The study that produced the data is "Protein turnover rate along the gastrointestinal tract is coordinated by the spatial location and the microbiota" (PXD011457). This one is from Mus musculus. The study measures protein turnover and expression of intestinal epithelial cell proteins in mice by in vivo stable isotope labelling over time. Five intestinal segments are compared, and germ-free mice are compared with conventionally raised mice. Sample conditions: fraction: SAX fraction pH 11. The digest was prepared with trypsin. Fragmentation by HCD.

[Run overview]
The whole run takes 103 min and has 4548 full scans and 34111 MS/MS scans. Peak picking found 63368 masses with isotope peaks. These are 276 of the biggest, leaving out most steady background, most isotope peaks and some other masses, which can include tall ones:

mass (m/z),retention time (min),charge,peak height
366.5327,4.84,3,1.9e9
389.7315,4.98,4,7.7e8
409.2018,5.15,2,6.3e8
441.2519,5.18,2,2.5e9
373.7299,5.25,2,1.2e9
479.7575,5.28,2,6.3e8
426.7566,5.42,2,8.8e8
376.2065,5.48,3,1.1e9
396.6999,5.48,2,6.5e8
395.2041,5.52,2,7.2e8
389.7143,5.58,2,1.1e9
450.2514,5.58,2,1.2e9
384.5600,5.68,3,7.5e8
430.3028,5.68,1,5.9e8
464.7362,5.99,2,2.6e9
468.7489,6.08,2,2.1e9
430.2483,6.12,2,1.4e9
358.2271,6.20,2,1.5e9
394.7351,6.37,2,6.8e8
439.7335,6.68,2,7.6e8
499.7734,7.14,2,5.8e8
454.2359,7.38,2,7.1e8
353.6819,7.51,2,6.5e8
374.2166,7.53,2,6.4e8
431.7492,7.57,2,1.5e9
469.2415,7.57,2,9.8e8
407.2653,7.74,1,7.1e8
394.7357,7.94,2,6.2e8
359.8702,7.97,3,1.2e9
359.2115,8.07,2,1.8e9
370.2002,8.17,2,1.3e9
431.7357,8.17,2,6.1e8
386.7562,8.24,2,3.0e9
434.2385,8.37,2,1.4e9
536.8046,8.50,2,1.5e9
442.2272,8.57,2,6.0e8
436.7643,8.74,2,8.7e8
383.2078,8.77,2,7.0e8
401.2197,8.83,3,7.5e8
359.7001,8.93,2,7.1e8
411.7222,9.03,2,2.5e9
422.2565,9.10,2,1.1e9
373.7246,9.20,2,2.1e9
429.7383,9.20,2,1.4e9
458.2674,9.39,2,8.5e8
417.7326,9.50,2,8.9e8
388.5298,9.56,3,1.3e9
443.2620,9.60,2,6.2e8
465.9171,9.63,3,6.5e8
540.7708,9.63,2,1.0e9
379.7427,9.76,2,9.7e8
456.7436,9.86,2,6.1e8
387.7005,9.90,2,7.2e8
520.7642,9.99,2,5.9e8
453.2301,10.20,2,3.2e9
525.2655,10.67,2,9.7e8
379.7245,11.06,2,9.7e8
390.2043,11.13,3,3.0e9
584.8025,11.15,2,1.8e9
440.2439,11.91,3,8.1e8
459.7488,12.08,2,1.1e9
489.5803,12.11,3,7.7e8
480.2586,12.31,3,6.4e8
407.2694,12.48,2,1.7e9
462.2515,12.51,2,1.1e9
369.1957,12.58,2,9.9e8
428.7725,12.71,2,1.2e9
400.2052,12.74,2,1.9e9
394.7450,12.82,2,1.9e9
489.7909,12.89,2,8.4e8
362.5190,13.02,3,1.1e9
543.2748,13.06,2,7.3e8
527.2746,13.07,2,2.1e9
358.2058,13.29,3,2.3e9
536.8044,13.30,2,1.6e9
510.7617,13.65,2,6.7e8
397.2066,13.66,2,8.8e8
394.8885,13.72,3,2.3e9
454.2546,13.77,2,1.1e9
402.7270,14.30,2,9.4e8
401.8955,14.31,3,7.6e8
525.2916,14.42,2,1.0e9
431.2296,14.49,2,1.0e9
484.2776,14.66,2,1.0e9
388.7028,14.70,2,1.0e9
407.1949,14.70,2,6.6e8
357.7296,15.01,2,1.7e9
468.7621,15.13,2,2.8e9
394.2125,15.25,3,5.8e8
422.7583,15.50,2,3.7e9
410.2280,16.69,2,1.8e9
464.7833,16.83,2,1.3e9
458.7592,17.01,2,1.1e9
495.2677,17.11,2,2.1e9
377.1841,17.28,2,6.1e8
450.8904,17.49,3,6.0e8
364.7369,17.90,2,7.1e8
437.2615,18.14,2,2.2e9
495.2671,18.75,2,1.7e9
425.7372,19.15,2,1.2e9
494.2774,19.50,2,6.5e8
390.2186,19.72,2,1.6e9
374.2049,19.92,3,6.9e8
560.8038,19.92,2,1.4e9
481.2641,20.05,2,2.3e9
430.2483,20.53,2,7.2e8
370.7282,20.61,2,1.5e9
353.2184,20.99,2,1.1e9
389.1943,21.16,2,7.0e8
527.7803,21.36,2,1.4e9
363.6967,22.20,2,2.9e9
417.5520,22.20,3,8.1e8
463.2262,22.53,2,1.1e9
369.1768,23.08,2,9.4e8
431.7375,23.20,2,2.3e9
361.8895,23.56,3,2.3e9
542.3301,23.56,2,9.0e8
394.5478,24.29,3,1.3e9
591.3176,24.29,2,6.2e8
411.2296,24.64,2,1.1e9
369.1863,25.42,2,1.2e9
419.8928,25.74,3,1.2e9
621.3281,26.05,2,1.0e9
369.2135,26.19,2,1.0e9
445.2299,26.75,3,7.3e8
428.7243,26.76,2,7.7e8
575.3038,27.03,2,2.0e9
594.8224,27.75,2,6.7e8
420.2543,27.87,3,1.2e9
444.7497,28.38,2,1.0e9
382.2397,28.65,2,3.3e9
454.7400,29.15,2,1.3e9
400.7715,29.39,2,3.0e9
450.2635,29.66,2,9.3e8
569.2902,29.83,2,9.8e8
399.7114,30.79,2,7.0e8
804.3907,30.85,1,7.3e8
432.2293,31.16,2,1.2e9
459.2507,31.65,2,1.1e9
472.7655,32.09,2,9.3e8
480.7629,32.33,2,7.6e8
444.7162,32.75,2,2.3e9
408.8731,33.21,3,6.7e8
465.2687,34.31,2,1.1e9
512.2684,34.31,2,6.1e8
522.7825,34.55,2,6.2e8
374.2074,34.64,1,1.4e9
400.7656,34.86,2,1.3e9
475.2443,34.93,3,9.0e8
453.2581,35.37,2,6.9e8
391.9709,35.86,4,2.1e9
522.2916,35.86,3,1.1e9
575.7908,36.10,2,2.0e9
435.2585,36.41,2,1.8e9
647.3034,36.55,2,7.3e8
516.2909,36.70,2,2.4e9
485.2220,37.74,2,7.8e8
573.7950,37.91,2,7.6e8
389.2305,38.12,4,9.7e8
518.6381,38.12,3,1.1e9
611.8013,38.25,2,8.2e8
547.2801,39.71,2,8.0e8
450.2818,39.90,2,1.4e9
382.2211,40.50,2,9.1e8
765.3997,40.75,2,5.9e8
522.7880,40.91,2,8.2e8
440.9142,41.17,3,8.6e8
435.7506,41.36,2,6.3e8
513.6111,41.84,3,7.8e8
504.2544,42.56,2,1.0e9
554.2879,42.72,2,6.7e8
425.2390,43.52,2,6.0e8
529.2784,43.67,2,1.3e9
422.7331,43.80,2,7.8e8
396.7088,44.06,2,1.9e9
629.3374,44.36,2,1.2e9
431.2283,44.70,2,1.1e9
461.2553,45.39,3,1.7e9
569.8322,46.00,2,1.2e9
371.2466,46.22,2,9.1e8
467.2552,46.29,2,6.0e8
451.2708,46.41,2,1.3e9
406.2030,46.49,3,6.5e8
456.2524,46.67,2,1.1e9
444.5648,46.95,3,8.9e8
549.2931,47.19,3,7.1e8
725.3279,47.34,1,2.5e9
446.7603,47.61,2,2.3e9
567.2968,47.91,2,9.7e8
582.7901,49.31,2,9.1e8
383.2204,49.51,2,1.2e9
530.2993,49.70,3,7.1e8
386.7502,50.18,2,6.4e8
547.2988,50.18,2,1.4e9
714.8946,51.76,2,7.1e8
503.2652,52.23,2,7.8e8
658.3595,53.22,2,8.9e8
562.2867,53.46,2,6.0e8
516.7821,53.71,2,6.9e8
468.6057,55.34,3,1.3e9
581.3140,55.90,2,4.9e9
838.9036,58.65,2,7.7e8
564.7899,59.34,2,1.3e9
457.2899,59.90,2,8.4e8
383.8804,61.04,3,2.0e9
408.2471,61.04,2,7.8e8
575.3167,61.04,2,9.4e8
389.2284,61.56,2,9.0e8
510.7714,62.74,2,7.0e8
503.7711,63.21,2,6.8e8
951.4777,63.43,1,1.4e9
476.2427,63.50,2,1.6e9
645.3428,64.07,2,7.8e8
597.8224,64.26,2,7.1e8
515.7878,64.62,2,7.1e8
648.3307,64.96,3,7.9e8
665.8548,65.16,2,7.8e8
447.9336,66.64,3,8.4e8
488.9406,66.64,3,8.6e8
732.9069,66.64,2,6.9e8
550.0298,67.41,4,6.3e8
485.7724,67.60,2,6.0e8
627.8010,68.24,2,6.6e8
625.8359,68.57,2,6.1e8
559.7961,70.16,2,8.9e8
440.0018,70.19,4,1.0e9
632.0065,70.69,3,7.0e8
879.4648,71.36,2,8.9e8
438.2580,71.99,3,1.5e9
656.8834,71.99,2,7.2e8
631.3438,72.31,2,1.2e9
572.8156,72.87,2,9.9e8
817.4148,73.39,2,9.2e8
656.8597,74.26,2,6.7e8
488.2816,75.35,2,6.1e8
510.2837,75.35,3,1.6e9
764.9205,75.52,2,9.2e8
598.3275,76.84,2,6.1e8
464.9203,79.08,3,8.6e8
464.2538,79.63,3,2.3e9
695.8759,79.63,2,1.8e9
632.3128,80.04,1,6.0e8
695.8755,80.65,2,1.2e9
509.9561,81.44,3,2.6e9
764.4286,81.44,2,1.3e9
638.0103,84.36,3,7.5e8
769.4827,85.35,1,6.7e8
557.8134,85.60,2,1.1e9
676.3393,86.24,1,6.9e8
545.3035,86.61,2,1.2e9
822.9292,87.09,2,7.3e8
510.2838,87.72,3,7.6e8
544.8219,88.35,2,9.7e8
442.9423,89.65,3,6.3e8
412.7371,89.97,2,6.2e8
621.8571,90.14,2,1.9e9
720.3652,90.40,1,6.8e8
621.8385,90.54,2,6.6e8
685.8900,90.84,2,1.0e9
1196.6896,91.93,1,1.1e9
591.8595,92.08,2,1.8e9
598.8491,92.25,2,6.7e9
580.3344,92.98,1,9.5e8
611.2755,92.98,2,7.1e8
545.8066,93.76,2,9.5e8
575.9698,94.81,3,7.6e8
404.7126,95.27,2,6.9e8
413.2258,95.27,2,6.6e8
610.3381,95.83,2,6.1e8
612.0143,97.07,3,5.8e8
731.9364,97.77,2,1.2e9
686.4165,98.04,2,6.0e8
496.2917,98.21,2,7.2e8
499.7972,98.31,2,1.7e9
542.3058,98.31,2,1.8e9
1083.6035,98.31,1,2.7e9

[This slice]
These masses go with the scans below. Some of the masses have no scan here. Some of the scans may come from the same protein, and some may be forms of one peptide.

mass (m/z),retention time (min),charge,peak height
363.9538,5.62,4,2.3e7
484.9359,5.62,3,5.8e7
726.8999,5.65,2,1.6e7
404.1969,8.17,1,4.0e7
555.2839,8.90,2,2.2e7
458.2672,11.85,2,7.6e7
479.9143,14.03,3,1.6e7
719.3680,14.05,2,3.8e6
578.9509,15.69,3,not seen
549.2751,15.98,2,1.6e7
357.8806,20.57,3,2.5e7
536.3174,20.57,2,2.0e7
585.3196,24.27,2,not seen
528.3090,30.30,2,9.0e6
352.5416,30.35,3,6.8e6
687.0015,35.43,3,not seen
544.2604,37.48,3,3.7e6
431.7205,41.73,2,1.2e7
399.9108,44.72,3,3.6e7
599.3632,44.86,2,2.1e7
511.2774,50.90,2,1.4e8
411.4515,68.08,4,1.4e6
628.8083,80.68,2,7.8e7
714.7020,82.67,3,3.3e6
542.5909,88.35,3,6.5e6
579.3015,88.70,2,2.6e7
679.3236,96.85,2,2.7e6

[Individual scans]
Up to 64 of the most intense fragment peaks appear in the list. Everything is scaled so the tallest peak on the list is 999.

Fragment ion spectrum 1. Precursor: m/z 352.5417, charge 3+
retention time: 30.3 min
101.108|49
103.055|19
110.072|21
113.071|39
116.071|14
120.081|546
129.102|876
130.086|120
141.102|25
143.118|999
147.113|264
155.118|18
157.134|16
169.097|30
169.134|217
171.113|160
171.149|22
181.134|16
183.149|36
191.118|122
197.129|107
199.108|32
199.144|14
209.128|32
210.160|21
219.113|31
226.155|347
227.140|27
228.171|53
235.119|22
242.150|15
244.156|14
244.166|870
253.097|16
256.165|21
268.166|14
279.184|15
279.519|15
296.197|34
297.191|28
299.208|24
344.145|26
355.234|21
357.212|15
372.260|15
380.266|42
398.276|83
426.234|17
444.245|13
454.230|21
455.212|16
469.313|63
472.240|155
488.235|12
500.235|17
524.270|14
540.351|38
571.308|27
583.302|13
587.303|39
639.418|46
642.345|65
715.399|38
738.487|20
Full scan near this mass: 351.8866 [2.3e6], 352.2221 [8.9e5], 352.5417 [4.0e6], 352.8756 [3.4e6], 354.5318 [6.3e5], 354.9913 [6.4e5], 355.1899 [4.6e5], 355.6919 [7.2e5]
Peak annotations:
y1	147.113
y2	244.166
y4	488.235
y5	587.303
y6	715.399
b2	171.113
b3	242.150
b5	469.313
y1-H2O	129.102
y1-NH3	130.086
y2-NH3	227.140
b5-H2O^2	226.155
a2	143.118
VK internal	228.171
AVK internal	299.208
VED internal	344.145
KVE internal	357.212
AVKV internal	398.276
KVED internal	472.240
imm K	101.108
Top candidate: GLAVKVEDPK
ID confidence: 99%
Close rivals: none
From: ADP-ribose glycohydrolase MACROD1 (Macrod1, Q922B1)

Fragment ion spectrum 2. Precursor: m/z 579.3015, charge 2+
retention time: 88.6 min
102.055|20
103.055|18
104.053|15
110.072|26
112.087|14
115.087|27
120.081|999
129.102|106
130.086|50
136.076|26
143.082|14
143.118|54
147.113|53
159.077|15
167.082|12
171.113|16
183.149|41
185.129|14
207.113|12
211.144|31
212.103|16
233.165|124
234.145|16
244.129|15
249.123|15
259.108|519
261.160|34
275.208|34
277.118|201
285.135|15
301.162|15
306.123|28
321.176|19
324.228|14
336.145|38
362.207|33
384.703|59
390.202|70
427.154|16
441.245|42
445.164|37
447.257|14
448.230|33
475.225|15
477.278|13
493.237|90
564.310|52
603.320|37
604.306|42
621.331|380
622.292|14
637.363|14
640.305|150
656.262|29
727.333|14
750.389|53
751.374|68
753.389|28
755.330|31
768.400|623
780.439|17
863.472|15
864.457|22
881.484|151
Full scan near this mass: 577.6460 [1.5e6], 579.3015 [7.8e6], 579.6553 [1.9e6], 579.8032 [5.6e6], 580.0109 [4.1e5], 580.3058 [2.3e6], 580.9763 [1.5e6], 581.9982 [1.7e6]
Peak annotations:
y1	147.113
y2	234.145
y3	321.176
y4	477.278
y5	564.310
y6	621.331
y7	768.400
y7^2	384.703
y8	881.484
y8^2	441.245
b2	277.118
b3	390.202
y1-H2O	129.102
y1-NH3	130.086
y6-H2O	603.320
y6-NH3	604.306
y7-H2O	750.389
y7-NH3	751.374
y8-H2O	863.472
y8-NH3	864.457
b2-H2O	259.108
a1	102.055
a2	249.123
a3	362.207
FL-CO internal	233.165
FL internal	261.160
GSR internal	301.162
FGSR internal	448.230
imm R-NH3	112.087
imm F	120.081
Top candidate: (+42.01)-SFLFGSRSSK
ID confidence: 99%
Close rivals: none
From: MOB kinase activator 1B (Mob1b, Q8BPB0)

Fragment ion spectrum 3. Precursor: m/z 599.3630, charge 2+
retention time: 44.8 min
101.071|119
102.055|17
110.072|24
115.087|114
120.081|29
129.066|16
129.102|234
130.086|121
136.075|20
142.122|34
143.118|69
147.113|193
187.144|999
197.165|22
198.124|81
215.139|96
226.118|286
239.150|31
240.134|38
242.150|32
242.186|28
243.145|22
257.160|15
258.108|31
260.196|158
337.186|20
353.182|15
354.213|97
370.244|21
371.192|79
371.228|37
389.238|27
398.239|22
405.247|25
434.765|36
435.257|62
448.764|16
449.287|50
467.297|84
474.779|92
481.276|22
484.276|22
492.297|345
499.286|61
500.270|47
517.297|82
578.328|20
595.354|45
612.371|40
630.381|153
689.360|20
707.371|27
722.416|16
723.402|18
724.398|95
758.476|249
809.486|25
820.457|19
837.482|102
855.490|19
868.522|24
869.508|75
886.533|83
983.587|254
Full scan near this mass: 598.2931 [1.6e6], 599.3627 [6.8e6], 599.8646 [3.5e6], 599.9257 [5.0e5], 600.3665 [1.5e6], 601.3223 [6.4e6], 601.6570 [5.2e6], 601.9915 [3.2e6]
Peak annotations:
y1	147.113
y2	260.196
y3	389.238
y4	517.297
y5	630.381
y6	758.476
y7	886.533
y8	983.587
y8^2	492.297
b2	215.139
b7	809.486
b7^2	405.247
y1-H2O	129.102
y1-NH3	130.086
y2-H2O	242.186
y3-H2O	371.228
y4-H2O	499.286
y4-NH3	500.270
y5-H2O	612.371
y7-H2O	868.522
y7-NH3	869.508
y7-H2O^2	434.765
y7-NH3^2	435.257
a2	187.144
PQ-CO internal	198.124
PQ internal	226.118
IQ internal	242.150
QK internal	257.160
QE internal	258.108
IQE-H2O internal	353.182
PQK internal	354.213
QKI internal	370.244
IQE internal	371.192
LPQK internal	467.297
IQEL internal	484.276
PQKIQ internal	595.354
PQKIQE internal	724.398
imm Q	101.071
imm E	102.055
Top candidate: TLPQKIQELK
ID confidence: 99%
Close rivals: none
From: Pyrethroid hydrolase Ces2e (Ces2e, Q8BK48) (or a close relative)

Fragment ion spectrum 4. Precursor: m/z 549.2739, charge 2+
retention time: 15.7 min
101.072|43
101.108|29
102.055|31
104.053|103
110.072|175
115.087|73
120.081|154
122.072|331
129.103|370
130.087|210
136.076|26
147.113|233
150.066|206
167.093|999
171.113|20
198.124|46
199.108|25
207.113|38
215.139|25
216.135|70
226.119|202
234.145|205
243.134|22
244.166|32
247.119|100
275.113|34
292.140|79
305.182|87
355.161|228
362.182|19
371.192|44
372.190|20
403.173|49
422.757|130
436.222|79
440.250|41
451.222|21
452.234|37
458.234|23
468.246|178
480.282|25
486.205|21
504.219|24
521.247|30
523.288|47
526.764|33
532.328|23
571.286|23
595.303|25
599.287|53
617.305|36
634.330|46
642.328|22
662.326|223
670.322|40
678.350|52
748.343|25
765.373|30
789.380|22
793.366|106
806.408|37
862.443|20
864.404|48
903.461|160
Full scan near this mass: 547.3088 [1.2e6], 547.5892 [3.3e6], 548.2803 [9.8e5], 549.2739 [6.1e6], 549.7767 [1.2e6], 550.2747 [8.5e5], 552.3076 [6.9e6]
Peak annotations:
y1	147.113
y2	234.145
y3	305.182
y4	436.222
y6	678.350
y7	806.408
y8	903.461
y8^2	452.234
b2	292.140
b5	662.326
b6	793.366
b7	864.404
y1-H2O	129.103
y1-NH3	130.087
y2-H2O	216.135
y7-NH3	789.380
b3-NH3	403.173
a1	167.093
a5	634.330
a6	765.373
PQ-CO internal	198.124
EL-CO internal	215.139
PQ internal	226.119
EL internal	243.134
PQE internal	355.161
QEL internal	371.192
PQEL internal	468.246
PQELM internal	599.287
PQELMA internal	670.322
imm Q	101.072
imm K	101.108
imm E	102.055
imm M	104.053
imm H	110.072
Top candidate: (+57.02)-HPQELMASK
ID confidence: 75%
Close rivals: H(+57.02)PQELMASK (15%)
The doubt is over which residue is modified.
From: Pyrethroid hydrolase Ces2e (Ces2e, Q8BK48)

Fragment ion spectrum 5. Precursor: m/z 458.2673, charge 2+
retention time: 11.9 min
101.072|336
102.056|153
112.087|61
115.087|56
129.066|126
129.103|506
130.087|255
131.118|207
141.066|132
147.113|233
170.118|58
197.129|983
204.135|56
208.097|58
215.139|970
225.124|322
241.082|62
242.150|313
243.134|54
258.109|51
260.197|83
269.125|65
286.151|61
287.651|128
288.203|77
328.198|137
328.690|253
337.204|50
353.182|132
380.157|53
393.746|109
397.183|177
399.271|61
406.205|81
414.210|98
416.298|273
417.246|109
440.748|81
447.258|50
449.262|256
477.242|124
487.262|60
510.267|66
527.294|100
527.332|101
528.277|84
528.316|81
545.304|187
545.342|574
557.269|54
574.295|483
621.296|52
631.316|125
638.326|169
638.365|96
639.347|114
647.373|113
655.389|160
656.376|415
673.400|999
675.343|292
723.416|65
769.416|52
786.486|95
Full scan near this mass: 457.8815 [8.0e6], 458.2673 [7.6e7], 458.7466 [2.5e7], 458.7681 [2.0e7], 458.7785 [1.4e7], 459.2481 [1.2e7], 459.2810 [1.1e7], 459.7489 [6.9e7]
Peak annotations:
y1	147.113
y2	260.197
y3	416.298
y4	545.342
y5	673.400
y5^2	337.204
y6	786.486
y6^2	393.746
b2	243.134
b6	769.416
y1-H2O	129.103
y1-NH3	130.087
y3-NH3	399.271
y4-H2O	527.332
y4-NH3	528.316
y5-H2O	655.389
y5-NH3	656.376
y5-H2O^2	328.198
y5-NH3^2	328.690
b2-H2O	225.124
b3-H2O	353.182
b5-H2O	638.326
a1	102.056
a2	215.139
parent-H2O^2	449.262
LQ internal	242.150
QE internal	258.109
ER internal	286.151
QER internal	414.210
LQER internal	527.294
imm Q	101.072
imm R-NH3	112.087
Top candidate: ELQERLK
ID confidence: 98%
Close rivals: none
From: Eukaryotic translation initiation factor 3 subunit A (Eif3a, P23116) (or a close relative)

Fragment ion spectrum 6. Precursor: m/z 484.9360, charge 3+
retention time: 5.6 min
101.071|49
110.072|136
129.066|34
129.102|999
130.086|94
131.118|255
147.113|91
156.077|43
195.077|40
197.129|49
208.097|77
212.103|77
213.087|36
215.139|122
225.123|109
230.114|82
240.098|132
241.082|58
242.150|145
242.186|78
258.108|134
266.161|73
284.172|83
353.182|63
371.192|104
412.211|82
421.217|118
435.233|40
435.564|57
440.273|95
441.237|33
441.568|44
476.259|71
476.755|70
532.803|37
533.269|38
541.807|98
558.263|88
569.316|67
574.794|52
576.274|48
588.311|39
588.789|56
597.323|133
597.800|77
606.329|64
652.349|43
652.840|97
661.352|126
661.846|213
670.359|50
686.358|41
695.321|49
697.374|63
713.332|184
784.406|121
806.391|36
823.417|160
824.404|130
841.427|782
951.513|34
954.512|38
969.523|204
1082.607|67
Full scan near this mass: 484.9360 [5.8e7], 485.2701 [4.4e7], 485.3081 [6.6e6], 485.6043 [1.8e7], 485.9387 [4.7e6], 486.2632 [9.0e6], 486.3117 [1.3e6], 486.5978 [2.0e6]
Peak annotations:
y1	147.113
y2	284.172
y3	440.273
y4	569.316
y5	697.374
y6	784.406
y7	841.427
y7^2	421.217
y8	969.523
y9	1082.607
y9^2	541.807
y10^2	606.329
y11^2	670.359
b2	242.150
b3	371.192
y1-H2O	129.102
y1-NH3	130.086
y2-H2O	266.161
y7-H2O	823.417
y7-NH3	824.404
y7-H2O^2	412.211
y8-H2O	951.513
y8-H2O^2	476.259
y8-NH3^2	476.755
y9-H2O^2	532.803
y10-H2O^2	597.323
y11-H2O^2	661.352
y11-NH3^2	661.846
b2-NH3	225.123
b3-H2O	353.182
QE-CO internal	230.114
QE-H2O internal	240.098
LK internal	242.186
QE internal	258.108
imm Q	101.071
imm H	110.072
Top candidate: IQELKGSQERHK
ID confidence: 99%
Close rivals: none
From: Pyrethroid hydrolase Ces2e (Ces2e, Q8BK48)

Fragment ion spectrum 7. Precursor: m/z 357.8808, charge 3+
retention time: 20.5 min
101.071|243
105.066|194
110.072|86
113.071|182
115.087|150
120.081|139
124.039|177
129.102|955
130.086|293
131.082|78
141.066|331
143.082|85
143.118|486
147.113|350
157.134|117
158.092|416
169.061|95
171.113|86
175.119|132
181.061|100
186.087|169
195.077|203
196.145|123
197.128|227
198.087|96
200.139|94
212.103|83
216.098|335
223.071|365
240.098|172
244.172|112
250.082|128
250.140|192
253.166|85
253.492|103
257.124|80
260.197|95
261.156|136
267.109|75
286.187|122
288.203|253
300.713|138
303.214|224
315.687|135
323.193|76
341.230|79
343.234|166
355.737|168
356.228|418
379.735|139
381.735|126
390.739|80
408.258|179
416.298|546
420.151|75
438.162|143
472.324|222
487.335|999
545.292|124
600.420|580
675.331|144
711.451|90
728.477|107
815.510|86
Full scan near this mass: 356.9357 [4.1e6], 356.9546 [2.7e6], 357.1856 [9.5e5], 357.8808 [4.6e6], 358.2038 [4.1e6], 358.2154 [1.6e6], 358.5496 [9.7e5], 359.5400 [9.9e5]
Peak annotations:
y1	147.113
y2	303.214
y3	416.298
y4	487.335
y4^2	244.172
y5	600.420
y5^2	300.713
y6	728.477
y7	815.510
y7^2	408.258
b2	186.087
b3	257.124
y1-H2O	129.102
y1-NH3	130.086
y2-NH3	286.187
y3-NH3^2	200.139
y6-NH3	711.451
y6-NH3^2	356.228
b2-NH3	169.061
b3-NH3	240.098
a2	158.092
AA-CO internal	115.087
AA internal	143.082
SQ-H2O internal	198.087
SQ internal	216.098
AIR internal	341.230
imm Q	101.071
Top candidate: NAASQLAIRK
ID confidence: 99%
Close rivals: none
From: Large ribosomal subunit protein mL45 (Mrpl45, Q9D0Q7)

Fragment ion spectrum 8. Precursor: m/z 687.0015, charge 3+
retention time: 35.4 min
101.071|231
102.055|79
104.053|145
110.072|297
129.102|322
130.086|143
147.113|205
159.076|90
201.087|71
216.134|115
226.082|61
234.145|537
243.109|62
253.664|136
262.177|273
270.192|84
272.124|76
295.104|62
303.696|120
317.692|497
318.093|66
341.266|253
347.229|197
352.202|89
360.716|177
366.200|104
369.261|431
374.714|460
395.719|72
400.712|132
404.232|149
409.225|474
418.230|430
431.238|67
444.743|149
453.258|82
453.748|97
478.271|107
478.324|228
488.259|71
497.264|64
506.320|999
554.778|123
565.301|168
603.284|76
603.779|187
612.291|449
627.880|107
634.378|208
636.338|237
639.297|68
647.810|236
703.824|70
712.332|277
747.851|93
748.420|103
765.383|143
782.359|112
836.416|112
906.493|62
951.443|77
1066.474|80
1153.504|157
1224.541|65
Peak annotations:
y1	147.113
y2	234.145
y3	347.229
y4	478.271
y5	565.301
y6	636.338
y7	765.383
y8	836.416
y9	951.443
y10	1066.474
y11	1153.504
y12	1224.541
b2	270.192
b3	369.261
b4	506.320
b4^2	253.664
b5	634.378
b5^2	317.692
b6	748.420
b6^2	374.714
b7^2	418.230
b8	906.493
b8^2	453.748
b9^2	497.264
b10^2	554.778
b11^2	612.291
b12^2	647.810
b13^2	712.332
b14^2	747.851
y1-H2O	129.102
y1-NH3	130.086
y2-H2O	216.134
b6-NH3^2	366.200
b7-H2O^2	409.225
b8-H2O^2	444.743
b9-H2O^2	488.259
b11-H2O^2	603.284
b11-NH3^2	603.779
b12-NH3^2	639.297
b13-NH3^2	703.824
b15-H2O^2	782.359
a3	341.266
a4	478.324
SA internal	159.076
AE internal	201.087
QN internal	243.109
AEA internal	272.124
SDD internal	318.093
imm Q	101.071
imm E	102.055
imm M	104.053
imm H	110.072
Top candidate: RLVHQNSASDDAEASMISK
ID confidence: 99%
Close rivals: none
From: Cullin-1 (Cul1, Q9WTX6)

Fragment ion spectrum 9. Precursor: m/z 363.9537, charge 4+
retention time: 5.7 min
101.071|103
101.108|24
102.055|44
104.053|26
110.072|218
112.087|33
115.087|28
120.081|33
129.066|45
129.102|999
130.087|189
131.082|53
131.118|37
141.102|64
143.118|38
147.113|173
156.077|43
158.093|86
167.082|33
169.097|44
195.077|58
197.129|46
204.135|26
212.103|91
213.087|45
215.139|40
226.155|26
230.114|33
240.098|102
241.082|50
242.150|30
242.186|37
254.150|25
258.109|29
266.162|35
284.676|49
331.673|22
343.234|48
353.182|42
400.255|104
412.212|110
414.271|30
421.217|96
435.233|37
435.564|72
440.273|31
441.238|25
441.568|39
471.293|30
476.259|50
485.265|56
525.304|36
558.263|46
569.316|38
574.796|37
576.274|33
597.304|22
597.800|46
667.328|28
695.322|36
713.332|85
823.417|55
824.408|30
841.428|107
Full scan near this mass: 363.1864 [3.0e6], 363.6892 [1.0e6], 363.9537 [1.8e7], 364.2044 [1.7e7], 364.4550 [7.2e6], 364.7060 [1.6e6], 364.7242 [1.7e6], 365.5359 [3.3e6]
Same neutral mass as scan 6, at another charge and at about the same time. Recurring here: scan 6's b2, y1, y3, y4, y7 and y7^2.
Peak annotations:
y1	147.113
y3	440.273
y4	569.316
y7	841.428
y7^2	421.217
y8^2	485.265
b2	242.150
y1-H2O	129.102
y1-NH3	130.087
y2-H2O	266.162
y7-H2O	823.417
y7-NH3	824.408
y7-H2O^2	412.212
y8-H2O^2	476.259
b3-H2O	353.182
imm Q	101.071
imm K	101.108
imm E	102.055
imm H	110.072
imm R-NH3	112.087
Top candidate: IQELKGSQERHK
ID confidence: 99%
Close rivals: none
From: Pyrethroid hydrolase Ces2e (Ces2e, Q8BK48)

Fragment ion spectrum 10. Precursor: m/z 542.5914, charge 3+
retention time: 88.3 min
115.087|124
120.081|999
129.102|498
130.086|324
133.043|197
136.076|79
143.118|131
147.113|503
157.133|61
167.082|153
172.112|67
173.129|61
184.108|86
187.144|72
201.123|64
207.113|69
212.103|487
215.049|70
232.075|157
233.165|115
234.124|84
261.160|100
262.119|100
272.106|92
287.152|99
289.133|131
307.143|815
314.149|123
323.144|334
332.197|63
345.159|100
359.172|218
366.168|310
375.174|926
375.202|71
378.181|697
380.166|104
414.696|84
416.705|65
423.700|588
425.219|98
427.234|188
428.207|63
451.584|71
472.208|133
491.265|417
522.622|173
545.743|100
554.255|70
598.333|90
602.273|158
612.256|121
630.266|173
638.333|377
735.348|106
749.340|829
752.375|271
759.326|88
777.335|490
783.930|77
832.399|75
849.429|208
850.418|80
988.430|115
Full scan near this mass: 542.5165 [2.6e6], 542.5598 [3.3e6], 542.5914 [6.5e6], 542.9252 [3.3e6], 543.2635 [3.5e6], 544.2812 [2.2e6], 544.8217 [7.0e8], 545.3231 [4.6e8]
Peak annotations:
y1	147.113
y2	307.143
y3	378.181
y4	491.265
y5	638.333
y6	752.375
y7	849.429
y7^2	425.219
b2	272.106
b3	428.207
b5	630.266
b6	777.335
b8	988.430
y1-H2O	129.102
y1-NH3	130.086
y2-H2O	289.133
y6-NH3	735.348
y7-NH3	832.399
y7-NH3^2	416.705
b5-H2O	612.256
b6-H2O	759.326
b6-H2O^2	380.166
a5	602.273
a6	749.340
PN-CO internal	184.108
PN internal	212.103
AC(+57.02) internal	232.075
FL-CO internal	233.165
NF-CO internal	234.124
FL internal	261.160
NF internal	262.119
FLA internal	332.197
LAC(+57.02) internal	345.159
FPN internal	359.172
NFL internal	375.202
imm F	120.081
imm C(cam)	133.043
Top candidate: C(+39.99)KRDSFPNFLAC(+57.02)K
ID confidence: 75%
Close rivals: none
From: NADH dehydrogenase [ubiquinone] 1 beta subcomplex subunit 7 (Ndufb7, Q9CR61), if the peptide is right

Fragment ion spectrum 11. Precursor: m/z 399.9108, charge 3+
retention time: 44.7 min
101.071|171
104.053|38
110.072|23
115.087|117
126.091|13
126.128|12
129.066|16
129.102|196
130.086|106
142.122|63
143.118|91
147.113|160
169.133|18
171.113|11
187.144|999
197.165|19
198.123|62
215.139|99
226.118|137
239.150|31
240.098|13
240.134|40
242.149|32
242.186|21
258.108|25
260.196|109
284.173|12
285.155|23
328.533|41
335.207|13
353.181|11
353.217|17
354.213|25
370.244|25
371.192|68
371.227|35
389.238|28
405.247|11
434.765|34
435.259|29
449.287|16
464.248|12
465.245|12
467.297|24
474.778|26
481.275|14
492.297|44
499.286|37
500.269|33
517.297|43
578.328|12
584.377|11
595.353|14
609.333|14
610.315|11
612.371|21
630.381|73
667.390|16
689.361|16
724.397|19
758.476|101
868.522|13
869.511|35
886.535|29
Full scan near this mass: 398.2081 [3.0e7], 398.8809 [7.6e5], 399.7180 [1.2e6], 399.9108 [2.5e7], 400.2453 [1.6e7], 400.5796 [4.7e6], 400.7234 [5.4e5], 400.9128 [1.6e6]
Same neutral mass as scan 3, in a different charge state and at about the same time. The peaks in common include scan 3's y1, y2, y3, y4, y5, y6, y7 and y8^2.
Peak annotations:
y1	147.113
y2	260.196
y3	389.238
y4	517.297
y5	630.381
y6	758.476
y7	886.535
y8^2	492.297
y8^3	328.533
b2	215.139
b7^2	405.247
y1-H2O	129.102
y1-NH3	130.086
y2-H2O	242.186
y3-H2O	371.227
y4-H2O	499.286
y4-NH3	500.269
y5-H2O	612.371
y7-H2O	868.522
y7-NH3	869.511
y7-H2O^2	434.765
y7-NH3^2	435.259
a2	187.144
PQ-CO internal	198.123
PQ internal	226.118
QE-H2O internal	240.098
IQ internal	242.149
QE internal	258.108
IQE-H2O internal	353.181
PQK internal	354.213
QKI internal	370.244
IQE internal	371.192
LPQK internal	467.297
PQKIQ internal	595.353
PQKIQE internal	724.397
imm Q	101.071
Top candidate: TLPQKIQELK
ID confidence: 99%
Close rivals: none
From: Pyrethroid hydrolase Ces2e (Ces2e, Q8BK48) (or a close relative)

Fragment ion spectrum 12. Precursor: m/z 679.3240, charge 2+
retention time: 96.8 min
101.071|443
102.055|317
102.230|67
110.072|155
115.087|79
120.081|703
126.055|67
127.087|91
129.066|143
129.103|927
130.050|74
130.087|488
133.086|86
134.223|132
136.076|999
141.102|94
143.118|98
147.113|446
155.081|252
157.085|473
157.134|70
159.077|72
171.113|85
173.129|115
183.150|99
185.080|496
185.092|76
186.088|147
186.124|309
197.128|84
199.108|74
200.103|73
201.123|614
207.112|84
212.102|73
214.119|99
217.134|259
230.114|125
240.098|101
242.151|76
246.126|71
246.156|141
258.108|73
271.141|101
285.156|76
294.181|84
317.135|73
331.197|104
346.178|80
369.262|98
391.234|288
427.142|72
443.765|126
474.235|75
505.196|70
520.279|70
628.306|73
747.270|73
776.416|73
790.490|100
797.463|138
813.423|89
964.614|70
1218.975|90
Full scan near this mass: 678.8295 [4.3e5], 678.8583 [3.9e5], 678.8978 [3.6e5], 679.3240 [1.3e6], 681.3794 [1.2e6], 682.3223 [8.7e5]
Peak annotations: -
Top candidate: unknown

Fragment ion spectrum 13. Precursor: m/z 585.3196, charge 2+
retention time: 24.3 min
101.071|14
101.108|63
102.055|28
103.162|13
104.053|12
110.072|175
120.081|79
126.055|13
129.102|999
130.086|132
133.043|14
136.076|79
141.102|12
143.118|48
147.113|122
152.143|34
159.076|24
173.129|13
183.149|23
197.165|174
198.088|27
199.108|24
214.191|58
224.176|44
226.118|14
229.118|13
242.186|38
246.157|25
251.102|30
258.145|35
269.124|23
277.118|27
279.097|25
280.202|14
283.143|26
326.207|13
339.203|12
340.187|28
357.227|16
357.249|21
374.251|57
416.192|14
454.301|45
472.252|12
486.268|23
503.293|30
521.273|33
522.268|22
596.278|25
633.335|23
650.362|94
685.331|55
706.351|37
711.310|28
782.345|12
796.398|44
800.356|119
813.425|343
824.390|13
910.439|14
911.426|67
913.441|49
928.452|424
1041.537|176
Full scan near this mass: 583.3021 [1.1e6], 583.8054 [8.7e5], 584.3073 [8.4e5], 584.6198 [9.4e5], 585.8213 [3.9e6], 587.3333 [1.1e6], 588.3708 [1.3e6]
Peak annotations:
y1	147.113
y3	374.251
y4	503.293
y5	650.362
y6	813.425
y7	928.452
y8	1041.537
y8^2	521.273
b2	242.186
y1-H2O	129.102
y1-NH3	130.086
y3-NH3	357.227
y4-NH3	486.268
y5-NH3	633.335
y7-H2O	910.439
y7-NH3	911.426
b2-H2O	224.176
b3-H2O	339.203
b3-NH3	340.187
a1	101.108
a2	214.191
ID internal	229.118
DY-CO internal	251.102
FE internal	277.118
DY internal	279.097
imm E	102.055
imm F	120.081
imm Y	136.076
Top candidate: KIDYFERAK
ID confidence: 99%
Close rivals: none
From: Eukaryotic translation initiation factor 3 subunit A (Eif3a, P23116)

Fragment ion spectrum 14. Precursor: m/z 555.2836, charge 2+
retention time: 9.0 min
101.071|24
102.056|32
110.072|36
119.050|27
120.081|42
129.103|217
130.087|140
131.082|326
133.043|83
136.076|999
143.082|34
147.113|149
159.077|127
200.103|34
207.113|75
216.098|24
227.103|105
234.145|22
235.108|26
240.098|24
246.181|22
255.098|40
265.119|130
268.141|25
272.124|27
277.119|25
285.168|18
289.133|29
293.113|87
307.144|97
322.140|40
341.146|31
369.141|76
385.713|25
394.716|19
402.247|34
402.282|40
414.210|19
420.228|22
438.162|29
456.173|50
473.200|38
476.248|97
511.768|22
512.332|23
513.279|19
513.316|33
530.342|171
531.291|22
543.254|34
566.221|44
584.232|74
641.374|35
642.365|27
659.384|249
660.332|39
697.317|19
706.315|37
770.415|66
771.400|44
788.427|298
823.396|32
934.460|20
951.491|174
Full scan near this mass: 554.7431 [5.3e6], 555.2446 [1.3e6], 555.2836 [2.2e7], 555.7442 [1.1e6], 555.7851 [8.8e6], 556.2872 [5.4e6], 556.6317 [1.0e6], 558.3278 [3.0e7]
Peak annotations:
y1	147.113
y2	246.181
y3	402.282
y4	530.342
y5	659.384
y6	788.427
y6^2	394.716
y7	951.491
y7^2	476.248
y8^2	511.768
b2	159.077
b3	322.140
y1-H2O	129.103
y1-NH3	130.087
y4-H2O	512.332
y4-NH3	513.316
y5-H2O	641.374
y6-H2O	770.415
y6-NH3	771.400
y6-H2O^2	385.713
y7-NH3	934.460
a2	131.082
AY-CO internal	207.113
AY internal	235.108
YE-CO internal	265.119
QR internal	285.168
YE internal	293.113
EQR internal	414.210
EQRV internal	513.279
EEQR internal	543.254
imm Q	101.071
imm E	102.056
imm Y	136.076
Top candidate: SAYEEQRVK
ID confidence: 99%
Close rivals: none
From: Eukaryotic translation initiation factor 3 subunit A (Eif3a, P23116)

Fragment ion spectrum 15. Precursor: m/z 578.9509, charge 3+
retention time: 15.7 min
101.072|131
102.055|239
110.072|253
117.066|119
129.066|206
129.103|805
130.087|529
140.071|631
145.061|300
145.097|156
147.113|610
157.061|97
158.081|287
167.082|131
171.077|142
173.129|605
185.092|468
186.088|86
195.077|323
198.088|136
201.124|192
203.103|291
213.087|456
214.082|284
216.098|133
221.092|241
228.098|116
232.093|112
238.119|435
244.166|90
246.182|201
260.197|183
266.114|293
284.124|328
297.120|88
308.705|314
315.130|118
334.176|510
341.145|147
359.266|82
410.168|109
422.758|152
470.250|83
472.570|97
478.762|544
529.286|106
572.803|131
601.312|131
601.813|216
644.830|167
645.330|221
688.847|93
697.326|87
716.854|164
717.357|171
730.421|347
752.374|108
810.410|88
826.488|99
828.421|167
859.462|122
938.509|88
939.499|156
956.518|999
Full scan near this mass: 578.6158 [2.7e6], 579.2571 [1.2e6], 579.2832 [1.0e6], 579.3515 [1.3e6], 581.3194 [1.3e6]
Peak annotations:
y1	147.113
y2	260.197
y6	730.421
y7	859.462
y8	956.518
y8^2	478.762
y9^2	529.286
y10^2	572.803
y11^2	601.312
y12^2	644.830
y14^2	716.854
y15^2	752.374
y1-H2O	129.103
y1-NH3	130.087
y8-H2O	938.509
y8-NH3	939.499
y8-NH3^2	470.250
b2-H2O	213.087
b3-H2O	284.124
b4-H2O	341.145
a1	102.055
a2	203.103
AGS-H2O internal	198.088
GSS-H2O internal	214.082
AGS internal	216.098
GSS internal	232.093
PEGREQ internal	697.326
imm Q	101.072
y11^2 M+1	601.813
y12^2 M+1	645.330
y14^2 M+1	717.357
Top candidate: ETAGSSGSTPEGREQLK at M+1
ID confidence: 99%
Close rivals: none
From: Spermatogenesis-defective protein 39 homolog (Vipas39, Q8BGQ1)

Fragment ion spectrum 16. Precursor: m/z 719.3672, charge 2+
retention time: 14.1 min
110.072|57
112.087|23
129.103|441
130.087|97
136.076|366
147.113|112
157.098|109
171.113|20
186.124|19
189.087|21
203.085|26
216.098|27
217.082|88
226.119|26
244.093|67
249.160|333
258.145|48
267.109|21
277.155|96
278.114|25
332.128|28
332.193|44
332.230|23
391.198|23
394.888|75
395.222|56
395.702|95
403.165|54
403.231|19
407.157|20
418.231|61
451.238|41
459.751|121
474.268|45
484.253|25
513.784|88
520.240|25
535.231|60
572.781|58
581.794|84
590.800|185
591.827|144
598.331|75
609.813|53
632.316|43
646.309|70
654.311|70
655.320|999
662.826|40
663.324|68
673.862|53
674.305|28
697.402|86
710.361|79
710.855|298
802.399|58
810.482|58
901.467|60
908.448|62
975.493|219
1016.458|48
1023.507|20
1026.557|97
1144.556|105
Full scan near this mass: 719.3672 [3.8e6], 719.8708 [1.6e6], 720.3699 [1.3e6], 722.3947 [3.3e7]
Peak annotations:
y1	147.113
y5	663.324
y7^2	459.751
y10^2	662.826
b2	277.155
b3	391.198
b4	520.240
b9^2	581.794
b10^2	646.309
y1-H2O	129.103
y1-NH3	130.087
y2-H2O	258.145
y6-NH3	802.399
y7-NH3	901.467
y7-NH3^2	451.238
y10-NH3^2	654.311
a2	249.160
parent-H2O^2	710.361
parent-NH3^2	710.855
YNE internal	407.157
imm R-NH3	112.087
imm Y	136.076
Top candidate: LYNEVRAC(+57.02)REK
ID confidence: 99%
Close rivals: none
From: Protein arginine N-methyltransferase 5 (Prmt5, Q8CIG8)

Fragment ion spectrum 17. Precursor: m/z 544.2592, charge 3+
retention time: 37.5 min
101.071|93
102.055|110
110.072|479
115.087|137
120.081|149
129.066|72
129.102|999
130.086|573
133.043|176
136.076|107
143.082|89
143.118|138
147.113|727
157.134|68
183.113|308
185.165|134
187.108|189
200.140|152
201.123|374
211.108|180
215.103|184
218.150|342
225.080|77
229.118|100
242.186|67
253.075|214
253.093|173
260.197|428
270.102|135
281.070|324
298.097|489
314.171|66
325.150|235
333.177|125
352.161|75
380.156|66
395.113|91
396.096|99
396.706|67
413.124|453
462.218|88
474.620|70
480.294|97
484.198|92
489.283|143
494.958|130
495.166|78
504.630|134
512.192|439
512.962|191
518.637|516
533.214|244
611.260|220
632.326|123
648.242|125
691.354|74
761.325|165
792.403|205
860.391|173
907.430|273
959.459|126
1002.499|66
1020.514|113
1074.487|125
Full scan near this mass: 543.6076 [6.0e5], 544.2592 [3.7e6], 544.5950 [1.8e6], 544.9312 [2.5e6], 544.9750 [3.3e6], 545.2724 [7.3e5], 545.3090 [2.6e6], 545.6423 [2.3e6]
Peak annotations:
y1	147.113
y2	260.197
y5	691.354
y6	792.403
y6^2	396.706
y7	907.430
y8	1020.514
b2	298.097
b3	413.124
b4	512.192
b5	611.260
y1-H2O	129.102
y1-NH3	130.086
y2-H2O	242.186
y8-H2O	1002.499
b3-H2O	395.113
a1	133.043
a2	270.102
a4	484.198
DVV internal	314.171
HDV internal	352.161
DTC(+57.02)R internal	533.214
imm H	110.072
Top candidate: C(+57.02)HDVVIDTC(+57.02)RDLK
ID confidence: 99%
Close rivals: none
From: Spermatogenesis-defective protein 39 homolog (Vipas39, Q8BGQ1)

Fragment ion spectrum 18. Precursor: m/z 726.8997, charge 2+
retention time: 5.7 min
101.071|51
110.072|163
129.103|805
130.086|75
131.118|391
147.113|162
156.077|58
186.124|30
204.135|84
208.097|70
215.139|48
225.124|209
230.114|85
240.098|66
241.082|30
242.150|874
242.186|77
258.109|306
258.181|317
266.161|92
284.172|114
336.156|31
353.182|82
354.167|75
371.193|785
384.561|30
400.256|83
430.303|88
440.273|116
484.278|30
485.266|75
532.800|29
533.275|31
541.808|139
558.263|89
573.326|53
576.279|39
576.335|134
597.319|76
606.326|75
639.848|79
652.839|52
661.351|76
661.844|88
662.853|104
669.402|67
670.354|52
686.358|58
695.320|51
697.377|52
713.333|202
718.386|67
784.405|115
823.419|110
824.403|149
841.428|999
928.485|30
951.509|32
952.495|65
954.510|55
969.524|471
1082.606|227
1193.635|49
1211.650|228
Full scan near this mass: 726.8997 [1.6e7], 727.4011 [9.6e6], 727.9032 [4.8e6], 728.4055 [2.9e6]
The same neutral mass as scan 9, in a different charge state and at about the same time. Shared peaks include that scan's b2, y1, y3, y7 and y8^2.
Peak annotations:
y1	147.113
y2	284.172
y3	440.273
y5	697.377
y6	784.405
y7	841.428
y8	969.524
y8^2	485.266
y9	1082.606
y9^2	541.808
y10	1211.650
y10^2	606.326
y11^2	670.354
b2	242.150
b3	371.193
b4	484.278
y1-H2O	129.103
y1-NH3	130.086
y2-H2O	266.161
y7-H2O	823.419
y7-NH3	824.403
y8-H2O	951.509
y8-NH3	952.495
y9-H2O^2	532.800
y10-H2O	1193.635
y10-H2O^2	597.319
y11-H2O^2	661.351
y11-NH3^2	661.844
b2-NH3	225.124
b3-H2O	353.182
b3-NH3	354.167
parent-NH3^2	718.386
KG internal	186.124
QE-CO internal	230.114
QE-H2O internal	240.098
LK internal	242.186
QE internal	258.109
imm Q	101.071
imm H	110.072
Top candidate: IQELKGSQERHK
ID confidence: 99%
Close rivals: none
From: Pyrethroid hydrolase Ces2e (Ces2e, Q8BK48)

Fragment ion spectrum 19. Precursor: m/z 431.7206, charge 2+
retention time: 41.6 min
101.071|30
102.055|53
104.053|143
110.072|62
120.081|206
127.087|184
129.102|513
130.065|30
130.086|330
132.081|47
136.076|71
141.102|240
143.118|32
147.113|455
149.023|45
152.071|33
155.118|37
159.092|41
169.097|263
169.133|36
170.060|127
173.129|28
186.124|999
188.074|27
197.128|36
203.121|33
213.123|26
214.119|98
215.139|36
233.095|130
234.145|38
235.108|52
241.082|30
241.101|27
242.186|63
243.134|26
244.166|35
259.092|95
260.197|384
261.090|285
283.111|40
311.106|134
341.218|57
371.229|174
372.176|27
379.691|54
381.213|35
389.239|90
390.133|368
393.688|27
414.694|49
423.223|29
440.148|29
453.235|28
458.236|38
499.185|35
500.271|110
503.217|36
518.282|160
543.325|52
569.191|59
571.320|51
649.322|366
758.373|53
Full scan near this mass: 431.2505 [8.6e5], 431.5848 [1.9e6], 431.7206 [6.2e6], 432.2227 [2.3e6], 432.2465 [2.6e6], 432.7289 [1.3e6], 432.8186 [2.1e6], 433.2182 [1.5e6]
Peak annotations:
y1	147.113
y2	260.197
y3	389.239
y4	518.282
y5	649.322
b2	214.119
y1-H2O	129.102
y1-NH3	130.086
y2-H2O	242.186
y3-H2O	371.229
y4-H2O	500.271
a2	186.124
EL-CO internal	215.139
ME-CO internal	233.095
EE-H2O internal	241.082
EL internal	243.134
EE internal	259.092
ME internal	261.090
EEL internal	372.176
MEE internal	390.133
MEEL internal	503.217
imm E	102.055
imm M	104.053
Top candidate: NVMEELK
ID confidence: 99%
Close rivals: none
From: Ceramide transfer protein (Cert1, Q9EQG9)

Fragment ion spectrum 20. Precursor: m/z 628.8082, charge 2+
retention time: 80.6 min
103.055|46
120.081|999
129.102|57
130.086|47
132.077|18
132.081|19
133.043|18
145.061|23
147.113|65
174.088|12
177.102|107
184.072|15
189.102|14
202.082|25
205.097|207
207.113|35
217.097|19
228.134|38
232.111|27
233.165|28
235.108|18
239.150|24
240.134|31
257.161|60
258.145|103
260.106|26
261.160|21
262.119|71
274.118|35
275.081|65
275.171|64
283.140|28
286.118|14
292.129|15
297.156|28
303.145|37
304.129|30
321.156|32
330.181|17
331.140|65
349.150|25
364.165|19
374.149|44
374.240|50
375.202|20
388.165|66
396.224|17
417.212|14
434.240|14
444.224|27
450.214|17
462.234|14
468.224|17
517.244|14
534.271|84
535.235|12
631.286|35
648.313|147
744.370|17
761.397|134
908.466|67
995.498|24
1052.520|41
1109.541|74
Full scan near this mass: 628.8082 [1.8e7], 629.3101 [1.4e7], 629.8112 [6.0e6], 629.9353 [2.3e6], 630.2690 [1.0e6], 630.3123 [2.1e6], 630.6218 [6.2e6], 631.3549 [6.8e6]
Peak annotations:
y1	147.113
y2	275.171
y3	374.240
y4	534.271
y5	648.313
y6	761.397
y7	908.466
y8	995.498
y9	1052.520
y10	1109.541
b2	205.097
b3	262.119
b4	349.150
y1-H2O	129.102
y1-NH3	130.086
y2-H2O	257.161
y2-NH3	258.145
y4-NH3	517.244
y5-NH3	631.286
y6-NH3	744.370
b4-H2O	331.140
a2	177.102
a4	321.156
GS internal	145.061
GGS-H2O internal	184.072
GGS internal	202.082
SF-CO internal	207.113
SF-H2O internal	217.097
LN internal	228.134
C(+57.02)V-CO internal	232.111
FL-CO internal	233.165
SF internal	235.108
C(+57.02)V internal	260.106
FL internal	261.160
GSF-H2O internal	274.118
NC(+57.02) internal	275.081
GSF internal	292.129
NC(+57.02)V internal	374.149
FLN internal	375.202
LNC(+57.02) internal	388.165
SFLN internal	462.234
FLNC(+57.02) internal	535.235
imm F	120.081
imm C(cam)	133.043
Top candidate: FGGSFLNC(+57.02)VQK
ID confidence: 99%
Close rivals: none
From: Queuosine 5'-phosphate N-glycosylase/hydrolase (QNG1, G3X8U3)

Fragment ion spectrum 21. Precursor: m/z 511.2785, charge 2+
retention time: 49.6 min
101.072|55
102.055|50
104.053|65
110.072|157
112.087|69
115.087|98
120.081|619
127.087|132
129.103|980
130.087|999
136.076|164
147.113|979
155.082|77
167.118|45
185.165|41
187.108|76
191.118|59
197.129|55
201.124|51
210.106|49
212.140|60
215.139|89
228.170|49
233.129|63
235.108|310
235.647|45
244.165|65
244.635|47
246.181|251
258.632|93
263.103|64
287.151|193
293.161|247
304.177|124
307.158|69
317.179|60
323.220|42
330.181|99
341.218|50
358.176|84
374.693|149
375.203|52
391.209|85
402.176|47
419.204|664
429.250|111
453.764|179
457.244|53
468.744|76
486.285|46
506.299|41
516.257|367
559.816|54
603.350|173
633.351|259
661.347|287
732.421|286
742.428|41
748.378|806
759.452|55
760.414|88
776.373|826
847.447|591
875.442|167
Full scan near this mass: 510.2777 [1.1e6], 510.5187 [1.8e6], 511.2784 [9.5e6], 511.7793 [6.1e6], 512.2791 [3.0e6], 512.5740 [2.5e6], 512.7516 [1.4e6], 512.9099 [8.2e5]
Peak annotations:
y1	147.113
y2	246.181
y4	506.299
y5	603.350
y6	759.452
y7^2	453.764
b2	263.103
b3	419.204
b4	516.257
b4^2	258.632
b5^2	307.158
b6	776.373
b7	875.442
y1-H2O	129.103
y1-NH3	130.087
y2-H2O	228.170
y6-NH3	742.428
b3-NH3	402.176
a2	235.108
a3	391.209
a6	748.378
a7	847.447
FR internal	304.177
PPY internal	358.176
PPYV internal	457.244
imm R-NH3	112.087
imm F	120.081
imm Y	136.076
Top candidate: DFRPPYVK
ID confidence: 99%
Close rivals: none
From: Pyrethroid hydrolase Ces2e (Ces2e, Q8BK48)

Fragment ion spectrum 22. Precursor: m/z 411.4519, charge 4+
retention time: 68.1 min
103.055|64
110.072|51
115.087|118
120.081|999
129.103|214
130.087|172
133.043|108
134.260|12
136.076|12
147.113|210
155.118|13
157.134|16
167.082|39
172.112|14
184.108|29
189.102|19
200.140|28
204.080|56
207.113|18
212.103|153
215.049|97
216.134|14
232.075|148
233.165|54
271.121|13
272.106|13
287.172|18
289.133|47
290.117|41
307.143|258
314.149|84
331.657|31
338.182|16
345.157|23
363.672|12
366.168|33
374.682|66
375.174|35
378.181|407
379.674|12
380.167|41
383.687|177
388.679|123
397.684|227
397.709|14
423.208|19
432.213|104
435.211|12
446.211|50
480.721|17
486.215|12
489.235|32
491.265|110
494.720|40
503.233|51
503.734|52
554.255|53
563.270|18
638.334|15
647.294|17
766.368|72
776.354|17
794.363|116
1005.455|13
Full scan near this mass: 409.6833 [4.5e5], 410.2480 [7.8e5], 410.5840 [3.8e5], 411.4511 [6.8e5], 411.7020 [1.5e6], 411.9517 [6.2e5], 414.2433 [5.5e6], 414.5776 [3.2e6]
Peak annotations:
y1	147.113
y2	307.143
y3	378.181
y4	491.265
y5	638.334
b2	289.133
b5	647.294
b6	794.363
b6^2	397.684
b7^2	446.211
b8	1005.455
b8^2	503.233
y1-H2O	129.103
y1-NH3	130.087
y2-NH3	290.117
b2-H2O	271.121
b2-NH3	272.106
b6-H2O	776.354
b6-H2O^2	388.679
b8-NH3^2	494.720
a1	133.043
a6	766.368
PN-CO internal	184.108
AC(+57.02)-CO internal	204.080
PN internal	212.103
AC(+57.02) internal	232.075
LAC(+57.02) internal	345.157
imm F	120.081
b8^2 M+1	503.734
Top candidate: C(+57.02)KRDSFPNFLAC(+57.02)K
ID confidence: 99%
Close rivals: none
From: NADH dehydrogenase [ubiquinone] 1 beta subcomplex subunit 7 (Ndufb7, Q9CR61)

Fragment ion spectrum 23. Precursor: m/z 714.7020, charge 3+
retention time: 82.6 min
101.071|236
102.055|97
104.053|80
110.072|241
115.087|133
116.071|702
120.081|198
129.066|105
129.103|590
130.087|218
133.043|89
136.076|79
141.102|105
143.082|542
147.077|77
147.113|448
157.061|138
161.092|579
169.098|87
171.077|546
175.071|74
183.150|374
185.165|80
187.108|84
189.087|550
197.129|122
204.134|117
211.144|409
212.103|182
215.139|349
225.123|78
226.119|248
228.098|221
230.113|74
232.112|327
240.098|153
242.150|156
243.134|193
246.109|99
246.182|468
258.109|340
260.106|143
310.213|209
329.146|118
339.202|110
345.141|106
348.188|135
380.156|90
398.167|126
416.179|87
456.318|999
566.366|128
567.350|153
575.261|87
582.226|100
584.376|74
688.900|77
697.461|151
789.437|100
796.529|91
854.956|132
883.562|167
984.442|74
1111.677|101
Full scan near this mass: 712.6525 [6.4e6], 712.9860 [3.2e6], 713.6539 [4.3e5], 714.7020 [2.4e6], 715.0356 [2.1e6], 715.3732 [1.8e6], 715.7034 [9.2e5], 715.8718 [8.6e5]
Peak annotations:
y1	147.113
y2	246.182
y4	456.318
y5	584.376
y6	697.461
y7	796.529
y8	883.562
y10	1111.677
y12^2	688.900
y15^2	789.437
y16^2	854.956
b2	189.087
y1-H2O	129.103
y1-NH3	130.087
y5-NH3	567.350
b2-H2O	171.077
b3-H2O	258.109
b4-H2O	345.141
b5-H2O	416.179
a2	161.092
SS-CO internal	147.077
SS-H2O internal	157.061
SV-H2O internal	169.098
SS internal	175.071
PI-CO internal	183.150
SV internal	187.108
PI internal	211.144
QP internal	226.119
SSA-H2O internal	228.098
IQ internal	242.150
SSA internal	246.109
AMG internal	260.106
PIV internal	310.213
IQP internal	339.202
imm Q	101.071
imm M	104.053
imm H	110.072
Top candidate: STSSAMGGSHQDLSVIQPIVK
ID confidence: 99%
Close rivals: none
From: Rab-3A-interacting protein (Rab3ip, Q68EF0)

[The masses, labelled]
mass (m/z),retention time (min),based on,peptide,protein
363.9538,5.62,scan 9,IQELKGSQERHK,Ces2e
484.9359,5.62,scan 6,IQELKGSQERHK,Ces2e
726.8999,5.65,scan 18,IQELKGSQERHK,Ces2e
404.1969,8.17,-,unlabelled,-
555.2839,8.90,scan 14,SAYEEQRVK,Eif3a
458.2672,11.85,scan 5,ELQERLK,Eif3a (or a close relative)
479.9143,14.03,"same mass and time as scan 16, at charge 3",LYNEVRAC(+57.02)REK,Prmt5
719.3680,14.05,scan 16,LYNEVRAC(+57.02)REK,Prmt5
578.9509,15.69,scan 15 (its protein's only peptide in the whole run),ETAGSSGSTPEGREQLK at M+1,Vipas39 (rests on one peptide)
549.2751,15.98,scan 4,(+57.02)-HPQELMASK (site uncertain),Ces2e
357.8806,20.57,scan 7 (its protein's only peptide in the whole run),NAASQLAIRK,Mrpl45 (rests on one peptide)
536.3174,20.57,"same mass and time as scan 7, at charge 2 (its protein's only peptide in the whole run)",NAASQLAIRK,Mrpl45 (rests on one peptide)
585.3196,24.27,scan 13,KIDYFERAK,Eif3a
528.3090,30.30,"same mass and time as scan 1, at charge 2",GLAVKVEDPK,Macrod1
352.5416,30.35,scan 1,GLAVKVEDPK,Macrod1
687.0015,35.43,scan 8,RLVHQNSASDDAEASMISK,Cul1
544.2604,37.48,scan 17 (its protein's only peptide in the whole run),C(+57.02)HDVVIDTC(+57.02)RDLK,Vipas39 (rests on one peptide)
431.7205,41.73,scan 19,NVMEELK,Cert1
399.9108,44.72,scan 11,TLPQKIQELK,Ces2e (or a close relative)
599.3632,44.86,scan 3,TLPQKIQELK,Ces2e (or a close relative)
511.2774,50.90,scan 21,DFRPPYVK,Ces2e
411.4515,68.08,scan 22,C(+57.02)KRDSFPNFLAC(+57.02)K,Ndufb7
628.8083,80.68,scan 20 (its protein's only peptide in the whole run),FGGSFLNC(+57.02)VQK,QNG1 (rests on one peptide)
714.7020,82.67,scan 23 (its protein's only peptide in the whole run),STSSAMGGSHQDLSVIQPIVK,Rab3ip (rests on one peptide)
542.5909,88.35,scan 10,C(+39.99)KRDSFPNFLAC(+57.02)K (uncertain),"Ndufb7, if the peptide is right"
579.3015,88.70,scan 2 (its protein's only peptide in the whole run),(+42.01)-SFLFGSRSSK,Mob1b (rests on one peptide)
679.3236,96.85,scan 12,unlabelled,-

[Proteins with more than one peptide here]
- Scans 3, 4, 6, 9, 11, 18 and 21: 4 peptides of Pyrethroid hydrolase Ces2e (Ces2e, Q8BK48). These scans cover residues 322-330, 447-454 and 541-557 of its 559 residues. 1 of the peptides could also come from a close relative.
- Scans 5, 13 and 14: 3 peptides of Eukaryotic translation initiation factor 3 subunit A (Eif3a, P23116). These scans cover residues 683-689, 694-702 and 712-720 of its 1344 residues. 1 of the peptides could also come from a close relative.
- Scans 15 and 17: 2 peptides of Spermatogenesis-defective protein 39 homolog (Vipas39, Q8BGQ1). These scans cover residues 73-89 and 444-456 of its 491 residues.